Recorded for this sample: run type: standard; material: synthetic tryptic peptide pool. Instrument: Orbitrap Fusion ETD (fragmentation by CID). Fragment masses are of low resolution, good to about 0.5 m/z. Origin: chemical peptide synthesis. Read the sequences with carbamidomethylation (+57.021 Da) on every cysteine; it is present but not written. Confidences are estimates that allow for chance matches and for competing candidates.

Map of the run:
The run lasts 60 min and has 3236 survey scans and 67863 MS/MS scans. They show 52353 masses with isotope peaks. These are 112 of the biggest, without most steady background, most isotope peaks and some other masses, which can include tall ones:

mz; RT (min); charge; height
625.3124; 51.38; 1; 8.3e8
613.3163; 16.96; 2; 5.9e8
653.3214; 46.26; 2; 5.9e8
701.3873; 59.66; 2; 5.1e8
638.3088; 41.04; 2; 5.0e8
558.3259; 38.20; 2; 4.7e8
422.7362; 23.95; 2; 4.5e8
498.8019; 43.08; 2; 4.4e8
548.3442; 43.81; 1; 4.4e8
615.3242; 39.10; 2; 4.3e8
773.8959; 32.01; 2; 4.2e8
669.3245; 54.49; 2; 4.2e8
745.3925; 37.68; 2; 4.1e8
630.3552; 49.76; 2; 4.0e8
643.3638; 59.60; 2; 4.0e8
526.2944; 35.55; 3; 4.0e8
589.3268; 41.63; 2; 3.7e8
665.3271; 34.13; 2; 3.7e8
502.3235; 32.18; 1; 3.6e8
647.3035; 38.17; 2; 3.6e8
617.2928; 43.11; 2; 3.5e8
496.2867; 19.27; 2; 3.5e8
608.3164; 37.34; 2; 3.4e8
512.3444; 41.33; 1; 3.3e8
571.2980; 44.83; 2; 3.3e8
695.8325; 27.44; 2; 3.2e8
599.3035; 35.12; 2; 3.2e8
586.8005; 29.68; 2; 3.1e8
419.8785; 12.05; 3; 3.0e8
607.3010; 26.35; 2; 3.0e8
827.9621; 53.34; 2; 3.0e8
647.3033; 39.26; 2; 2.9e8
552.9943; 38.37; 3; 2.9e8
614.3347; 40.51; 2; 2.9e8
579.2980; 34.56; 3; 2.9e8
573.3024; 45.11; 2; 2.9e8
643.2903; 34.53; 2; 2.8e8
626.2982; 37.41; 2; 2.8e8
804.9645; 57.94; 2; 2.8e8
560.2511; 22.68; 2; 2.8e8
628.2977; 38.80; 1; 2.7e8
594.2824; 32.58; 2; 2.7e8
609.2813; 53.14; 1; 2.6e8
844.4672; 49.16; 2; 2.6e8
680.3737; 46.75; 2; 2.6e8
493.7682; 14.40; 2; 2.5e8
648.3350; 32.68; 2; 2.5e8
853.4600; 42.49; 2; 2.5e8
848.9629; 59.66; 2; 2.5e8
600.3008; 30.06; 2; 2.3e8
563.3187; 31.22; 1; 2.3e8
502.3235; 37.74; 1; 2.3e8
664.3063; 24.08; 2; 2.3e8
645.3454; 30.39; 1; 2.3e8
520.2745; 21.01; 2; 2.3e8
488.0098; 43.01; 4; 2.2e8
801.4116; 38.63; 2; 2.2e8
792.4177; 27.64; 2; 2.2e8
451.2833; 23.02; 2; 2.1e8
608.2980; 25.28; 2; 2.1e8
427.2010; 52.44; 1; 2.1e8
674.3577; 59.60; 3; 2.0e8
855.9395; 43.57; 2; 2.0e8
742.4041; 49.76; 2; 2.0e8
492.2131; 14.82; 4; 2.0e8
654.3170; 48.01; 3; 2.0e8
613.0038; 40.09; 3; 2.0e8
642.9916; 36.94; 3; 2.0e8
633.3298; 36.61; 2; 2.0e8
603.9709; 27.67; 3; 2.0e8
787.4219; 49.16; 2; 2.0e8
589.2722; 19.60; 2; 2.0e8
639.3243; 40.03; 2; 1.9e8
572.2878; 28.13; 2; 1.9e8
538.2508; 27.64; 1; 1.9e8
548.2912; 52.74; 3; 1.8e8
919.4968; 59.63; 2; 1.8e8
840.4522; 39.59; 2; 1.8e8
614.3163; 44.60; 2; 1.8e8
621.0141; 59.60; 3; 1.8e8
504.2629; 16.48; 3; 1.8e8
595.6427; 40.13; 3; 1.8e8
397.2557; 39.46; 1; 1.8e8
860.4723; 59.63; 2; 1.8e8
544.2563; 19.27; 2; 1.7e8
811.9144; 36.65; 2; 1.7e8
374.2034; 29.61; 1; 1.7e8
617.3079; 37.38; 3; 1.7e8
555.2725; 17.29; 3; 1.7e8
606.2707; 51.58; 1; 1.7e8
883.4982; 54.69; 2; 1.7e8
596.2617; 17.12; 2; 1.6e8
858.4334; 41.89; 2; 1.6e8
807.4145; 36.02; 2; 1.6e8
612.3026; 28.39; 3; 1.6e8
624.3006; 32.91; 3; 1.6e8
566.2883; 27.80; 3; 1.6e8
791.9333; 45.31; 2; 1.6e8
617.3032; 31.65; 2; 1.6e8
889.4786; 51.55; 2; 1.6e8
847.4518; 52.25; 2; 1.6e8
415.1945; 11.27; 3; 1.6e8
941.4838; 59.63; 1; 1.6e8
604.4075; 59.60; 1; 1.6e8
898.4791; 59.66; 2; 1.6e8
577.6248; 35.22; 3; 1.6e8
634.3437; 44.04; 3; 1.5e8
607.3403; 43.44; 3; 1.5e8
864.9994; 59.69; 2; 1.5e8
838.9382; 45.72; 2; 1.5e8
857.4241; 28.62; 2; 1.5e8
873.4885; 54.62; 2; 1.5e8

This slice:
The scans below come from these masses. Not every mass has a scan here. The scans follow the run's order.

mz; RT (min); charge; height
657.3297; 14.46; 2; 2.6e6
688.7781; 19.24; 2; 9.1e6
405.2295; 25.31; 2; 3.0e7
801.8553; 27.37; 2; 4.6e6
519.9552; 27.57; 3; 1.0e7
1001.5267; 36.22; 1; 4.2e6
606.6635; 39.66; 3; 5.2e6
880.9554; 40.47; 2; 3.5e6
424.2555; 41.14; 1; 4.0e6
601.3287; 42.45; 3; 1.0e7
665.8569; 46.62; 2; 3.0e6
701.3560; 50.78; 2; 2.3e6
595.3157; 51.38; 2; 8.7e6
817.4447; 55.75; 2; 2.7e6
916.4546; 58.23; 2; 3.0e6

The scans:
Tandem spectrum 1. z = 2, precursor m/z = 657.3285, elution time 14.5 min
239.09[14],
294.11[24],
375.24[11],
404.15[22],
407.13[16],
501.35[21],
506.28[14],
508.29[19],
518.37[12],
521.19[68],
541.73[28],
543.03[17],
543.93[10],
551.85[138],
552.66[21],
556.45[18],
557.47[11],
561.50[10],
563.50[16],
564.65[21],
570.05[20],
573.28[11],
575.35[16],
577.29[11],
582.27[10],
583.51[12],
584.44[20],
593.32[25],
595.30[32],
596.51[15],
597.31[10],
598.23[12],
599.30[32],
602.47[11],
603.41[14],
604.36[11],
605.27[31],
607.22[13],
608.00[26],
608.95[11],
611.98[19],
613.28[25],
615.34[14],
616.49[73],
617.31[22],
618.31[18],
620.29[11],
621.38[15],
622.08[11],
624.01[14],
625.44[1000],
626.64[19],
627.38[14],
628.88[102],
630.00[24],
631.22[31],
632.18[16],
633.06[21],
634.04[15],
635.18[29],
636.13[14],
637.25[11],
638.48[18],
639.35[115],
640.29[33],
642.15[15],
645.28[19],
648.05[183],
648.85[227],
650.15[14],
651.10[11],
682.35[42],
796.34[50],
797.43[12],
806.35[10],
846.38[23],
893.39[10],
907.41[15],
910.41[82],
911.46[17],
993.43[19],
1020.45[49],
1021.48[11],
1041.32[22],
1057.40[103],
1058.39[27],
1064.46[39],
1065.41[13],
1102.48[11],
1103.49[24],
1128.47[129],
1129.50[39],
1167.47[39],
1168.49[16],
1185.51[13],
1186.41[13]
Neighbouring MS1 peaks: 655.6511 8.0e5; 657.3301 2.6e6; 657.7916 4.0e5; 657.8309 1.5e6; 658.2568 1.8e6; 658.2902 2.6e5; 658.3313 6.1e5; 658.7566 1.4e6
Explained peaks: 294.11: y2, 404.15: b4, 564.65: y10²⁺, 595.30: y5, 628.88: y11²⁺, 648.05: precursor-H2O²⁺, 682.35: y6, 796.34: y7, 797.43: y7+i, 910.41: y8, 911.46: y8+i, 1020.45: b10, 1021.48: b10+i, 1057.40: y9, 1058.39: y9+i, 1128.47: y10, 1129.50: y10+i, 1167.47: b11, 1168.49: b11+i
Peptide: GKAFNNSSTLM(+15.99)K [0.99]

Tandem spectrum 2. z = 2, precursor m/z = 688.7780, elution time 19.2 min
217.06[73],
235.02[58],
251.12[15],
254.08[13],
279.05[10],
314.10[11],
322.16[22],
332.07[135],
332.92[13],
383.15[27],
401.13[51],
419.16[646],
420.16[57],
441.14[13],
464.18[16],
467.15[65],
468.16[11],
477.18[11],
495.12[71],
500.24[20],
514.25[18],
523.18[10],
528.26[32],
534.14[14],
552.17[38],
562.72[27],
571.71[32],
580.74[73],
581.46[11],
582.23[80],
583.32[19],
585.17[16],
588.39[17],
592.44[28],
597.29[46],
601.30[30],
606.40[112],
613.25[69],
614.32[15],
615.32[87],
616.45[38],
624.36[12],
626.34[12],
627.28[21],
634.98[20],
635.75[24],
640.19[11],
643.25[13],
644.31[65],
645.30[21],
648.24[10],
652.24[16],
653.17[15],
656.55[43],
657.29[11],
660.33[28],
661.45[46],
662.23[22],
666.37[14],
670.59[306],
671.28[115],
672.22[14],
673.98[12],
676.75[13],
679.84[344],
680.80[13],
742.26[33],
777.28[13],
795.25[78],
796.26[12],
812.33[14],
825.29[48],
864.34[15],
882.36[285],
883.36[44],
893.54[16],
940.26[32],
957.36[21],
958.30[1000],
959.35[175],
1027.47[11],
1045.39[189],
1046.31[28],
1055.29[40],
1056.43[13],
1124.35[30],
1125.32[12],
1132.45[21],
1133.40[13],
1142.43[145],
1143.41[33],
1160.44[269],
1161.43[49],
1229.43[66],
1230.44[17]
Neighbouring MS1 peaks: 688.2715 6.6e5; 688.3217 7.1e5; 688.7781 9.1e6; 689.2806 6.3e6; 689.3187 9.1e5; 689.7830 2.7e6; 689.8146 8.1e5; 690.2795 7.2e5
Explained peaks: 235.02: y2, 322.16: y3, 332.07: b3, 401.13: y4-H2O, 419.16: y4, 420.16: y4+i, 467.15: a4, 495.12: b4, 552.17: b5, 580.74: y10²⁺, 582.23: y5, 583.32: y5+i, 606.40: b11-H2O²⁺, 615.32: b11²⁺, 679.84: precursor-H2O²⁺, 795.25: b7, 796.26: b7+i, 825.29: y7, 882.36: y8, 883.36: y8+i, 940.26: b8-H2O, 958.30: b8, 959.35: b8+i, 1045.39: y9, 1046.31: y9+i, 1055.29: b9, 1056.43: b9+i, 1124.35: b10-H2O, 1142.43: b10, 1160.44: y10, 1161.43: y10+i, 1229.43: b11, 1230.44: b11+i
Peptide: SEDYGKDYPSSE [0.99]

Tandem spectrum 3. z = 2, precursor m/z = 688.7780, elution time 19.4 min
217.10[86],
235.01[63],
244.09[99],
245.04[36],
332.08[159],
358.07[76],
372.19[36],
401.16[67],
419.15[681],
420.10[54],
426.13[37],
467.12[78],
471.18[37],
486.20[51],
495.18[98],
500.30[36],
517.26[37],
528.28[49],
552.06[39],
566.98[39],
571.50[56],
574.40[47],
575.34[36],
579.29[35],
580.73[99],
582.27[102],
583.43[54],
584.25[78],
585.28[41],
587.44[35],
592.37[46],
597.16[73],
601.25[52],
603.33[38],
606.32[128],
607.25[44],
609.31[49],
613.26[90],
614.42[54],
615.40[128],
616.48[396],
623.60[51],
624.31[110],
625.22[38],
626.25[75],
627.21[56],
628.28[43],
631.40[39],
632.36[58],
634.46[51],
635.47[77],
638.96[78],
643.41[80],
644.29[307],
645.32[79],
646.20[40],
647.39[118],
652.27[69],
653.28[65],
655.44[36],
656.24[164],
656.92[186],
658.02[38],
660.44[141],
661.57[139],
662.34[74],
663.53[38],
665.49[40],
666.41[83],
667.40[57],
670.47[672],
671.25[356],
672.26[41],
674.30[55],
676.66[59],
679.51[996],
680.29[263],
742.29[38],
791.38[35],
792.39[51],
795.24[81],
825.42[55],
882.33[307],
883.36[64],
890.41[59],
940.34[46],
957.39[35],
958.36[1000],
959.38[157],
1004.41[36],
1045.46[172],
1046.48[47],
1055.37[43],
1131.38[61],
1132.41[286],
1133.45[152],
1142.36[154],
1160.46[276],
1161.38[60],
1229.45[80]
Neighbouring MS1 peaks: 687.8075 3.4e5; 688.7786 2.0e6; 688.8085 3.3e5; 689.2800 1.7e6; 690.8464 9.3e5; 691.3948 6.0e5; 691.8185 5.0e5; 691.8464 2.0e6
The same precursor as scan 2 and at about the same time. Shared peaks include that scan's y2, y4, y5, y7, y8, y9, y10 and y10²⁺.
Explained peaks: 217.10: b2, 235.01: y2, 332.08: b3, 401.16: y4-H2O, 419.15: y4, 420.10: y4+i, 467.12: a4, 495.18: b4, 580.73: y10²⁺, 582.27: y5, 615.40: b11²⁺, 652.27: a6, 679.51: precursor-H2O²⁺, 795.24: b7, 825.42: y7, 882.33: y8, 883.36: y8+i, 940.34: b8-H2O, 958.36: b8, 959.38: b8+i, 1045.46: y9, 1046.48: y9+i, 1055.37: b9, 1142.36: b10, 1160.46: y10, 1161.38: y10+i, 1229.45: b11
Peptide: SEDYGKDYPSSE [0.99]

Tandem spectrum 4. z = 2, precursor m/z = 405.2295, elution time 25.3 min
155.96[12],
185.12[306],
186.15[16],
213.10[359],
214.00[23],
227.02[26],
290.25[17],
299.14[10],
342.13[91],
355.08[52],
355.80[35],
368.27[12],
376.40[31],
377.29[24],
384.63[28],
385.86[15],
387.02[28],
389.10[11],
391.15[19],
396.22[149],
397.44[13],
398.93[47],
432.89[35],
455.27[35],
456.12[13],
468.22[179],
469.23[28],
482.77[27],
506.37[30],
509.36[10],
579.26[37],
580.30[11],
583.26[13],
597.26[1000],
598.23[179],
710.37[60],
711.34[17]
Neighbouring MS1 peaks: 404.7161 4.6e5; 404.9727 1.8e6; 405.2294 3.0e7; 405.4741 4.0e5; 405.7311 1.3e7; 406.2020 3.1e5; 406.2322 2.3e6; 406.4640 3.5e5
Explained peaks: 185.12: a2, 213.10: b2, 227.02: y2, 342.13: b3, 355.08: y3, 355.80: y6²⁺, 396.22: precursor-H2O²⁺, 455.27: b4, 456.12: b4+i, 468.22: y4, 469.23: y4+i, 579.26: y5-H2O, 583.26: b5, 597.26: y5, 598.23: y5+i, 710.37: y6, 711.34: y6+i
Peptide: VLELQAH [0.99]

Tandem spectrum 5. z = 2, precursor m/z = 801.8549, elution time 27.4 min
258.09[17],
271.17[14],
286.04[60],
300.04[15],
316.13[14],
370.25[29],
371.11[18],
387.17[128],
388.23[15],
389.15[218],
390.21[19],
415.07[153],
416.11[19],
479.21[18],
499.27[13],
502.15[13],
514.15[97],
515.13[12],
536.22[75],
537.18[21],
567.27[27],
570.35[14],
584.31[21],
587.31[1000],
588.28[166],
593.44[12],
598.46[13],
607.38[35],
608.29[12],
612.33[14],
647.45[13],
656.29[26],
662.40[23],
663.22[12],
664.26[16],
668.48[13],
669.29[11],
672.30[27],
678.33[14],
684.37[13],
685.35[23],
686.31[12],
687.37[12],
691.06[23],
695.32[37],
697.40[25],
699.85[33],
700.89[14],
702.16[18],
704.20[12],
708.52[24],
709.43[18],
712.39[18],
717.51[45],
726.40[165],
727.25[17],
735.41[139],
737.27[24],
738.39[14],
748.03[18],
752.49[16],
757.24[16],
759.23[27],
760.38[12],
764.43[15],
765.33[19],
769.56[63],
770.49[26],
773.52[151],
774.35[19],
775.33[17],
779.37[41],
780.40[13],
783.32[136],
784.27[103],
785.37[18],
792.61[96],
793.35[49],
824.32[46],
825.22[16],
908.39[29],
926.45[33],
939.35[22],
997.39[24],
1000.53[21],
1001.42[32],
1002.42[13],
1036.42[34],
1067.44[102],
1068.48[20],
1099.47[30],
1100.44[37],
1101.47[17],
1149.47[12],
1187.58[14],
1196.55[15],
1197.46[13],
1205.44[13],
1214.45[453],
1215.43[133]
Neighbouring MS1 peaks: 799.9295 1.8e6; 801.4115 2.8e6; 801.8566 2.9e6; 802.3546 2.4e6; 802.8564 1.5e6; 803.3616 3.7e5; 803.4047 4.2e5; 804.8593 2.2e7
Explained peaks: 389.15: y4, 390.21: y4+i, 536.22: y5, 537.18: y5+i, 567.27: b5, 695.32: b6, 726.40: b13-H2O²⁺, 735.41: b13²⁺, 779.37: y7, 780.40: y7+i, 792.61: precursor-H2O²⁺, 824.32: b7, 825.22: b7+i, 908.39: y8, 939.35: b8, 1036.42: y9, 1067.44: b9, 1068.48: b9+i, 1214.45: b10, 1215.43: b10+i
Peptide: HQSTLQEDQFPSAD [0.99]

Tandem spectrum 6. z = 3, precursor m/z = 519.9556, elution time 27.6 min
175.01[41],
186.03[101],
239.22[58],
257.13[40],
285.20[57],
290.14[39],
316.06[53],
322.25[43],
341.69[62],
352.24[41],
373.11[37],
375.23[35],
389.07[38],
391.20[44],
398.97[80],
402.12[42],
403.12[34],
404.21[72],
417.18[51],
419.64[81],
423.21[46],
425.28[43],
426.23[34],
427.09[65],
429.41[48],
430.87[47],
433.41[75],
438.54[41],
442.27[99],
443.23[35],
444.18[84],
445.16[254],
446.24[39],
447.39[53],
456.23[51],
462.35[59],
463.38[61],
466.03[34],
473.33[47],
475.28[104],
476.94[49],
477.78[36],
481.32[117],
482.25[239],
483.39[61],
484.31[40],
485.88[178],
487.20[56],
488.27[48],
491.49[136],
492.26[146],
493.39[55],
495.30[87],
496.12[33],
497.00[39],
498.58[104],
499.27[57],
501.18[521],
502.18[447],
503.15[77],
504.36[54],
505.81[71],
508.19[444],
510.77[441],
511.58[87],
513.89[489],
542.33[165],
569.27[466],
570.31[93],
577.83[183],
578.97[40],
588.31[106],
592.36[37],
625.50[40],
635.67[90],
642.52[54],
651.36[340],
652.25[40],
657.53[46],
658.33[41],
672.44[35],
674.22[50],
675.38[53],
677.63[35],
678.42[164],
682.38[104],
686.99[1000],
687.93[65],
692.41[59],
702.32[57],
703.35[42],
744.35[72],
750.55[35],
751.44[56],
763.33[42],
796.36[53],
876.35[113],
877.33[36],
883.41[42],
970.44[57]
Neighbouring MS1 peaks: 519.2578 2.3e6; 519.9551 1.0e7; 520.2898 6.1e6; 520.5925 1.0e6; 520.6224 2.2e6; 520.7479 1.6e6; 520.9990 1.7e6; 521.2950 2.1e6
Explained peaks: 175.01: y1, 186.03: b2, 257.13: b3, 404.21: b4, 425.28: y3, 442.27: y8²⁺, 475.28: b5, 482.25: y4, 483.39: y4+i, 485.88: y9²⁺, 495.30: b10²⁺, 501.18: y14³⁺, 513.89: precursor-H2O³⁺, 542.33: y10²⁺, 569.27: y5, 577.83: y11²⁺, 588.31: b6, 635.67: b13²⁺, 651.36: y12²⁺, 675.38: b7, 682.38: y6, 686.99: y13²⁺, 796.36: y7, 876.35: b9, 877.33: b9+i, 883.41: y8, 970.44: y9
Peptide: GKAFAISSNLSGHLR [0.99]

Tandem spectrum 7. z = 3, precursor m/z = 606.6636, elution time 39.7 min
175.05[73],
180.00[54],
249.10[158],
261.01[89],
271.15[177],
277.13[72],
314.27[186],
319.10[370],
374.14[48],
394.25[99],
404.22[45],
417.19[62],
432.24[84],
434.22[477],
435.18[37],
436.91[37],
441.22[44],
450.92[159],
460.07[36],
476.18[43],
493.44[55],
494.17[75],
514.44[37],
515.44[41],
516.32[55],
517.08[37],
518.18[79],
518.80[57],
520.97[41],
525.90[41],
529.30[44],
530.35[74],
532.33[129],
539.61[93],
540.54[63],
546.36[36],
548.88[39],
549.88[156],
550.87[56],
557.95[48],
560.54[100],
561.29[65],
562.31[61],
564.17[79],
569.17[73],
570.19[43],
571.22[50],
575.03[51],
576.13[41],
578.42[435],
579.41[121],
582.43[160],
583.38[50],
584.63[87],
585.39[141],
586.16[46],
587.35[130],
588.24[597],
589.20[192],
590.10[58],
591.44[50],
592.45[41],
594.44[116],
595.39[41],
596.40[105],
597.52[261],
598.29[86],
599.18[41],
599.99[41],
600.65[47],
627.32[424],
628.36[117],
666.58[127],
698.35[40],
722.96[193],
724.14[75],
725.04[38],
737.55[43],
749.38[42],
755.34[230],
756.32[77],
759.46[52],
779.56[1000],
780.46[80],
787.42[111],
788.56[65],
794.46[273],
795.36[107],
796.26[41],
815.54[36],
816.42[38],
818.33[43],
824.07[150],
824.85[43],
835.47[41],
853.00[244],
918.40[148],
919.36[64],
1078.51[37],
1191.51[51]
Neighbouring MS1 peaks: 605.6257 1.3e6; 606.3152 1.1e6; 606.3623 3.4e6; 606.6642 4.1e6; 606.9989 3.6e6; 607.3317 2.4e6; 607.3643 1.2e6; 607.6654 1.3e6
Explained peaks: 175.05: y1, 261.01: b2, 271.15: y2-H2O, 314.27: y5²⁺, 374.14: b3, 394.25: b6²⁺, 417.19: y3, 450.92: b7²⁺, 516.32: y9²⁺, 530.35: y4, 532.33: b8²⁺, 560.54: b9²⁺, 584.63: y10²⁺, 587.35: b10-H2O²⁺, 596.40: b10²⁺, 627.32: y5, 628.36: y5+i, 666.58: y11²⁺, 698.35: y6, 722.96: y12²⁺, 755.34: y7, 756.32: y7+i, 779.56: y13²⁺, 787.42: b6, 788.56: b6+i, 853.00: y14²⁺, 918.40: y8, 919.36: y8+i, 1191.51: b10
Peptide: IM(+15.99)ILYHLYGAPIQNR [0.99]

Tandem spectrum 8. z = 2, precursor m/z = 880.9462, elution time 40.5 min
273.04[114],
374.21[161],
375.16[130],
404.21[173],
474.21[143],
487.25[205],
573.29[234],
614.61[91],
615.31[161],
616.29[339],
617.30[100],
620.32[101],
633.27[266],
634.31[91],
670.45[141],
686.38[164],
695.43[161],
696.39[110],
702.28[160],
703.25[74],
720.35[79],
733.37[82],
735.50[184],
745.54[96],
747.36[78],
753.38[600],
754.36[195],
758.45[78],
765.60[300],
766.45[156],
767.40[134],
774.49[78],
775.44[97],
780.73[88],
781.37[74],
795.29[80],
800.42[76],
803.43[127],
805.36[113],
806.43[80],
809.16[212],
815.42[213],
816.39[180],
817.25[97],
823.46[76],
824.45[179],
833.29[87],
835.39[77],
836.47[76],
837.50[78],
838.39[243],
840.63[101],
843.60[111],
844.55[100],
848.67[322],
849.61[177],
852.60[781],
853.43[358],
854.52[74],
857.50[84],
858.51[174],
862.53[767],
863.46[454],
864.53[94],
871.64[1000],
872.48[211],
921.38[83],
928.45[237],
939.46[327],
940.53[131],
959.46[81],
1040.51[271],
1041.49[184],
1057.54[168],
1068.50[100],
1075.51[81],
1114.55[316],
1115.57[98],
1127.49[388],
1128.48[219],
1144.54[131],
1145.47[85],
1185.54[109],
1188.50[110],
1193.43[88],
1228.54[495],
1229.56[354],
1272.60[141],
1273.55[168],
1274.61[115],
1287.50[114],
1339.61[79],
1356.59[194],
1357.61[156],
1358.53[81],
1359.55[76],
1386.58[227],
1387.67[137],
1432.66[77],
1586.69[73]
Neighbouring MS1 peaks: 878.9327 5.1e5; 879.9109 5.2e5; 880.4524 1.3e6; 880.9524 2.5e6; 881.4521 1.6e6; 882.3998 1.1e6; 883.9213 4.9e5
Explained peaks: 375.16: y3, 474.21: y4, 573.29: y5, 686.38: y6, 781.37: y14²⁺, 815.42: y7, 824.45: y15²⁺, 833.29: b8, 871.64: precursor-H2O²⁺, 928.45: y8, 1040.51: y9-NH3, 1041.49: y9-NH3+i, 1057.54: y9, 1075.51: b10, 1114.55: y10, 1115.57: y10+i, 1185.54: y11, 1188.50: b11, 1272.60: y12, 1287.50: b12, 1386.58: b13, 1387.67: b13+i, 1432.66: y13, 1586.69: b15
Peptide: LSQCSAGELEIVVEAR [0.99]

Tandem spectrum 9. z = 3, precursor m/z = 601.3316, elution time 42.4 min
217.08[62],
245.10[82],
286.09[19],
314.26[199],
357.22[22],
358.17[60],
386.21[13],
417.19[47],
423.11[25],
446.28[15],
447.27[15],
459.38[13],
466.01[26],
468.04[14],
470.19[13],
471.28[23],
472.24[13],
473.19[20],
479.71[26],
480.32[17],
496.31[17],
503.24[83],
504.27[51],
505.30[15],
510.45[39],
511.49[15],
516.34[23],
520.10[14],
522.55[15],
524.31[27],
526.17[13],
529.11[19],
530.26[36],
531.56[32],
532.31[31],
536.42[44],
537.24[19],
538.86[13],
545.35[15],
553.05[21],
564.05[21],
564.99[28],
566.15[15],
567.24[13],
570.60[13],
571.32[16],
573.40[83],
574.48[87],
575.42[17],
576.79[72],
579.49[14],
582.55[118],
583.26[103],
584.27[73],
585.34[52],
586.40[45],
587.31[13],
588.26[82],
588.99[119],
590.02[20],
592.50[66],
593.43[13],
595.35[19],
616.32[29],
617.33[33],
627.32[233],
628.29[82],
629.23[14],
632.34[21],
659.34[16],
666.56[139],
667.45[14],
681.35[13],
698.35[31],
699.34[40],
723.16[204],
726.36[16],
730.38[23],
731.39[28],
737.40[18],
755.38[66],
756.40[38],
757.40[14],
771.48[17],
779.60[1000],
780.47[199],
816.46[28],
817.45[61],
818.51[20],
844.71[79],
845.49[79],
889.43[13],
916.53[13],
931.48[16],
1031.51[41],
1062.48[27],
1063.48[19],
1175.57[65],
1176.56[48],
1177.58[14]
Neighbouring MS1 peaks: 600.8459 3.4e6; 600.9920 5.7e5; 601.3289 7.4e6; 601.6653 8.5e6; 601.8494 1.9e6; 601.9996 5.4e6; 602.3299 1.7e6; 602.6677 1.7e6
Against scan 7, this peptide measures about 16.00 Da lighter. Shared peaks include that scan's y5, y5²⁺, y6, y7, y9²⁺, y11²⁺, y12²⁺ and y13²⁺. Shifted by that mass, divided by the ion's charge: scan 7's b2 to 245.10, b3 to 358.17, b8²⁺ to 524.31, b10 to 1175.57, b10²⁺ to 588.26.
Explained peaks: 217.08: a2, 245.10: b2, 314.26: y5²⁺, 358.17: b3, 417.19: y3, 471.28: b4, 516.34: y9²⁺, 524.31: b8²⁺, 530.26: y4, 588.26: b10²⁺, 616.32: b5-H2O, 627.32: y5, 628.29: y5+i, 666.56: y11²⁺, 698.35: y6, 723.16: y12²⁺, 755.38: y7, 756.40: y7+i, 779.60: y13²⁺, 1031.51: y9, 1175.57: b10, 1176.56: b10+i
Peptide: IMILYHLYGAPIQNR [0.99]

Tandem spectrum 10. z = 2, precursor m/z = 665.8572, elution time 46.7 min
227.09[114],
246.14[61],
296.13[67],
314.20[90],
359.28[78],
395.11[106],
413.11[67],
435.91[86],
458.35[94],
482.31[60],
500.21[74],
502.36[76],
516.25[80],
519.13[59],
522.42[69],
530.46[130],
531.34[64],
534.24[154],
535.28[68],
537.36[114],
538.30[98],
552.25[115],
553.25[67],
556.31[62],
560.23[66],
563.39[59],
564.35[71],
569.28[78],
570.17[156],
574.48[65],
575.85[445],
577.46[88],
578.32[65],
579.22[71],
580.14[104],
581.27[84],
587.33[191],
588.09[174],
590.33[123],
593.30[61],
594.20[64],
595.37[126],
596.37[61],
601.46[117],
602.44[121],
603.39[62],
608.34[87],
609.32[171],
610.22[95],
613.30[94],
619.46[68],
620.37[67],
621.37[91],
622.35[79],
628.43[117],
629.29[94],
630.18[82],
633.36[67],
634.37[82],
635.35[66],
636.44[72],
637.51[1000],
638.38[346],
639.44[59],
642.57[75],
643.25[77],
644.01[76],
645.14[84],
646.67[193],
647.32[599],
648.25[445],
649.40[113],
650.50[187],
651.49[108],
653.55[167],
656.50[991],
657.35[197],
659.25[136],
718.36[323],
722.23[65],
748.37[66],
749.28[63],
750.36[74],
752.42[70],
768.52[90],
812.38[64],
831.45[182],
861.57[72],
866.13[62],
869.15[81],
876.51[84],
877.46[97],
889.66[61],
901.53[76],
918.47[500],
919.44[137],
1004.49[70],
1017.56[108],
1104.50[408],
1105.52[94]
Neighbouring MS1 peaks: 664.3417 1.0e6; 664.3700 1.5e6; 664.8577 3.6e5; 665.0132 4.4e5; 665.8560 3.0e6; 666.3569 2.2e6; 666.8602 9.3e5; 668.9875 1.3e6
Explained peaks: 227.09: b2, 246.14: y2, 296.13: b3-H2O, 314.20: b3, 359.28: y3, 395.11: b4-H2O, 413.11: b4, 458.35: y4, 482.31: b5-H2O, 500.21: b5, 569.28: y5-H2O, 587.33: y5, 595.37: b6-H2O, 596.37: b6-H2O+i, 613.30: b6, 656.50: precursor-H2O²⁺, 718.36: y6, 831.45: y7, 901.53: y8-NH3, 918.47: y8, 919.44: y8+i, 1017.56: y9, 1104.50: y10, 1105.52: y10+i
Peptide: PESVSLMEVLAR [0.99]

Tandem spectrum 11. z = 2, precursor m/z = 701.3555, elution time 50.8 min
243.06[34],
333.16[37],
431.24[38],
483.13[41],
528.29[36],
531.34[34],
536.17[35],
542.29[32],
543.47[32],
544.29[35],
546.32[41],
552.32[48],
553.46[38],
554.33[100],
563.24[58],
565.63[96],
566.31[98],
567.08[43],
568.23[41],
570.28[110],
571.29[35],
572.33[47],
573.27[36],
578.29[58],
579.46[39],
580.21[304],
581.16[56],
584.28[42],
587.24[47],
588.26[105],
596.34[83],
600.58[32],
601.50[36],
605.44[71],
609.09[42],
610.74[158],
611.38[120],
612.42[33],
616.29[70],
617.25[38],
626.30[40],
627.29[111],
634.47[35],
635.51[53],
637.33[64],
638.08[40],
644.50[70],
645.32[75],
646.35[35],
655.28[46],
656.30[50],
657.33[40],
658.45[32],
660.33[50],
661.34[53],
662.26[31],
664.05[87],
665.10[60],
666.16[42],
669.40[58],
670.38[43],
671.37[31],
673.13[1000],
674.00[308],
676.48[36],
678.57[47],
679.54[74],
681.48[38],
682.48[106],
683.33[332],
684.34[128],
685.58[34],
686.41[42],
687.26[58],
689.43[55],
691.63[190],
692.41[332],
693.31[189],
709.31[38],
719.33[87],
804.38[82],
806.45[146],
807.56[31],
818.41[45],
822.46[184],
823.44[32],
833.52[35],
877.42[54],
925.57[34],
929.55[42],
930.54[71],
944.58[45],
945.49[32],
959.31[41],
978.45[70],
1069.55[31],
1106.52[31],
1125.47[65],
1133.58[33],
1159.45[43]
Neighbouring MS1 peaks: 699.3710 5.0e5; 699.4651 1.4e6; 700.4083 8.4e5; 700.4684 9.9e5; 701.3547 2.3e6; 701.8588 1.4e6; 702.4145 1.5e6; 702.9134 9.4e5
Explained peaks: 483.13: y4, 554.33: y10-H2O²⁺, 578.29: b5-H2O, 580.21: y5, 581.16: y5+i, 596.34: b5, 692.41: precursor-H2O²⁺, 693.31: y6, 709.31: b6, 804.38: b7-H2O, 806.45: y7, 807.56: y7+i, 822.46: b7, 823.44: b7+i, 877.42: y8, 978.45: y9, 1125.47: y10
Peptide: YLFTALLPHDPD [0.99]

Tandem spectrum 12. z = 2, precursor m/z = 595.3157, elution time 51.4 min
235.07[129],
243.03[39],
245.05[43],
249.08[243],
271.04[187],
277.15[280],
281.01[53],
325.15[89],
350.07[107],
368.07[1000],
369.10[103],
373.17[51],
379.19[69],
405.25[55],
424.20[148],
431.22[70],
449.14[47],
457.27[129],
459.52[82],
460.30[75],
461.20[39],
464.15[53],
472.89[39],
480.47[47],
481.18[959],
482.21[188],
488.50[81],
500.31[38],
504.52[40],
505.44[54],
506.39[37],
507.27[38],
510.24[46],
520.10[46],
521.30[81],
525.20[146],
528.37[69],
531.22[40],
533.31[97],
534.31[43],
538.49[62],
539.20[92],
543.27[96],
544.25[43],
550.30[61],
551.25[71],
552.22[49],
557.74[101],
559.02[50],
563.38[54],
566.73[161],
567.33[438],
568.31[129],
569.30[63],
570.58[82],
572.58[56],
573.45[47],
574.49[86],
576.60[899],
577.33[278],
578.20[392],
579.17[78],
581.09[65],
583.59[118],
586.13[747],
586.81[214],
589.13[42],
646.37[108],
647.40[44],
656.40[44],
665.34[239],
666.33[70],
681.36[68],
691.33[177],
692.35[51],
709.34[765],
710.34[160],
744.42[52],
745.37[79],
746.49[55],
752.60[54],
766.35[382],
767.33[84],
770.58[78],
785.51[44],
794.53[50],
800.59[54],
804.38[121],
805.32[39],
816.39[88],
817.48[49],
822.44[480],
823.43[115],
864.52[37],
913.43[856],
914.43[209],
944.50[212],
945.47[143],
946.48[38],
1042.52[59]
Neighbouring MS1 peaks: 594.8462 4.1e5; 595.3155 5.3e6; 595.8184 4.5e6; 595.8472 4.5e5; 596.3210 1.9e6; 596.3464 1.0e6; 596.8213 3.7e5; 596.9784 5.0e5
Against scan 11, this peptide measures about 212.08 Da lighter. Shared peaks include that scan's b6 and b7. Shifted by that mass: that scan's y4 to 271.04 (y2 here), y5 to 368.07 (y3 here), y6 to 481.18 (y4 here), y8 to 665.34 (y6 here), y9 to 766.35 (y7 here).
Explained peaks: 249.08: a2, 271.04: y2, 277.15: b2, 350.07: y3-H2O, 368.07: y3, 369.10: y3+i, 424.20: b3, 457.27: y8²⁺, 481.18: y4, 482.21: y4+i, 507.27: b4-H2O, 525.20: b4, 578.20: b5-H2O, 579.17: b5-H2O+i, 586.13: precursor-H2O²⁺, 665.34: y6, 666.33: y6+i, 681.36: a6, 691.33: b6-H2O, 692.35: b6-H2O+i, 709.34: b6, 710.34: b6+i, 766.35: y7, 767.33: y7+i, 804.38: b7-H2O, 805.32: b7-H2O+i, 822.44: b7, 823.43: b7+i, 913.43: y8, 914.43: y8+i
Peptide: YLFTALLPHD [0.99]

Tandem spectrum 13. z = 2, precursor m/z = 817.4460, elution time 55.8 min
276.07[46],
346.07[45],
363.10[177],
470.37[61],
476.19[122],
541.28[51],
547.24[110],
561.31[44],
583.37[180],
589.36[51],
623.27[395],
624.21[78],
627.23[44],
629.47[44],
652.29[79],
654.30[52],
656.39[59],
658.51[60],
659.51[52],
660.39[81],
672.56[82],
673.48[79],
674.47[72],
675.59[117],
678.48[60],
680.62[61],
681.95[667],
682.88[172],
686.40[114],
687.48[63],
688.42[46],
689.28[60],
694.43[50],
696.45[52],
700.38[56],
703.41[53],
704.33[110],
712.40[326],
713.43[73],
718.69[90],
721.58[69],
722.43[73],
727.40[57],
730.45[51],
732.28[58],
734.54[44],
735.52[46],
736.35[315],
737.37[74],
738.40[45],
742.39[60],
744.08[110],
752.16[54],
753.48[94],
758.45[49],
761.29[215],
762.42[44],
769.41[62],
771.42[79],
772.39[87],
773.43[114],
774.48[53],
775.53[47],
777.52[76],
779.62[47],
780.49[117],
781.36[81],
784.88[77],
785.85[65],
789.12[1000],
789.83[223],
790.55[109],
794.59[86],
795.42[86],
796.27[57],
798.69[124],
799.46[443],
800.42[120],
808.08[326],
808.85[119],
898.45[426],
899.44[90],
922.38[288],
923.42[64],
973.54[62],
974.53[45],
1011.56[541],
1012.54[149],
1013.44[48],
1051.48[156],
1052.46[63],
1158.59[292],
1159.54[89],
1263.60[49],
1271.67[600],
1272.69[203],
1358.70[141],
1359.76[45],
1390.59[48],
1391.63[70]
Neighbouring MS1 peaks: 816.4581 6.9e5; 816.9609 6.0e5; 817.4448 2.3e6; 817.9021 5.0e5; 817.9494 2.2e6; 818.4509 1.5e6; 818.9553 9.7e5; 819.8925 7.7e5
Explained peaks: 276.07: y2, 346.07: y3-NH3, 363.10: y3, 470.37: b4, 476.19: y4, 583.37: b5, 623.27: y5, 624.21: y5+i, 694.43: b6-H2O, 696.45: y11²⁺, 712.40: b6, 713.43: b6+i, 736.35: y6, 737.37: y6+i, 744.08: b12²⁺, 808.08: precursor-H2O²⁺, 898.45: b7, 899.44: b7+i, 922.38: y7, 923.42: y7+i, 1011.56: b8, 1012.54: b8+i, 1051.48: y8, 1052.46: y8+i, 1158.59: b9, 1159.54: b9+i, 1263.60: y10, 1271.67: b10, 1272.69: b10+i, 1358.70: b11, 1359.76: b11+i, 1391.63: y11
Peptide: IEKVLEWLFISQE [0.99]

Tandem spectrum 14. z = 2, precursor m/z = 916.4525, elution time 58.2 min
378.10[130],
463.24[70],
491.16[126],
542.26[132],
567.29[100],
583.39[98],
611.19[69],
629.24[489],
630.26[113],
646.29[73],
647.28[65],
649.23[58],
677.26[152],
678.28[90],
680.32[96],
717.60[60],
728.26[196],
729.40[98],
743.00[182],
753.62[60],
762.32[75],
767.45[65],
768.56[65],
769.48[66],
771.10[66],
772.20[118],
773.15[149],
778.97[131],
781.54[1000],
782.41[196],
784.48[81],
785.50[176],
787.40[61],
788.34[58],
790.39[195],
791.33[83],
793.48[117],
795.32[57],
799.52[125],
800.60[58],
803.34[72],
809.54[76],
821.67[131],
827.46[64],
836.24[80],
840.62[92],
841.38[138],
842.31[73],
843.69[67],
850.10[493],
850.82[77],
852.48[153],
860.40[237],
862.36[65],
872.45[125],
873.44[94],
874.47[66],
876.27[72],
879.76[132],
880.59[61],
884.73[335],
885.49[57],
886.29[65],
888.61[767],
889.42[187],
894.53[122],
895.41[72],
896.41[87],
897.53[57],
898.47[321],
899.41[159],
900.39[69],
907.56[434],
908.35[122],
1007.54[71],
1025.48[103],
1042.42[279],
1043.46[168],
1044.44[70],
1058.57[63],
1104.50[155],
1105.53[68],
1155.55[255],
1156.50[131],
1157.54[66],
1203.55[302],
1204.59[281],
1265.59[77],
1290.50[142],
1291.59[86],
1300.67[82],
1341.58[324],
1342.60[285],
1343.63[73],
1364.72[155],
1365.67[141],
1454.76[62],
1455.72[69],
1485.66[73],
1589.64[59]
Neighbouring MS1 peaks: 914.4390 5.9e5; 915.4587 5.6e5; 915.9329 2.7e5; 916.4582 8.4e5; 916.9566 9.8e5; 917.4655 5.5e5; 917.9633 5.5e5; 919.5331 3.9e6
Explained peaks: 378.10: b3, 463.24: a4, 491.16: b4, 542.26: y5, 611.19: y6-H2O, 629.24: y6, 630.26: y6+i, 649.23: a5, 677.26: b5, 728.26: y7, 729.40: y7+i, 743.00: b12²⁺, 762.32: a6, 790.39: b6, 791.33: b6+i, 799.52: b13²⁺, 850.10: b14²⁺, 896.41: y8-H2O, 897.53: y8-H2O+i, 907.56: precursor-H2O²⁺, 1042.42: y9, 1043.46: y9+i, 1104.50: b8, 1105.53: b8+i, 1155.55: y10, 1156.50: y10+i, 1203.55: b9, 1204.59: b9+i, 1290.50: b10, 1291.59: b10+i, 1341.58: y11, 1342.60: y11+i, 1454.76: y12, 1455.72: y12+i
Peptide: YDVIWIQWVSGHLTD [0.99]

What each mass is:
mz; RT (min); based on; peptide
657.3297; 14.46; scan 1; GKAFNNSSTLM(+15.99)K
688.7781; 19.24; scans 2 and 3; SEDYGKDYPSSE
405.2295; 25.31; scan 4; VLELQAH
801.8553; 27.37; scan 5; HQSTLQEDQFPSAD
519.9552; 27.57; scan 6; GKAFAISSNLSGHLR
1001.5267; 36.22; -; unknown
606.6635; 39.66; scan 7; IM(+15.99)ILYHLYGAPIQNR
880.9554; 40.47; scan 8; LSQCSAGELEIVVEAR
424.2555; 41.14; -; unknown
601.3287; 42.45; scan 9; IMILYHLYGAPIQNR
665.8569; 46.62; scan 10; PESVSLMEVLAR
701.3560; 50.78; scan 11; YLFTALLPHDPD
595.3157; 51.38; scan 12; YLFTALLPHD
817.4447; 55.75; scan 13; IEKVLEWLFISQE
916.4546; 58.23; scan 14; YDVIWIQWVSGHLTD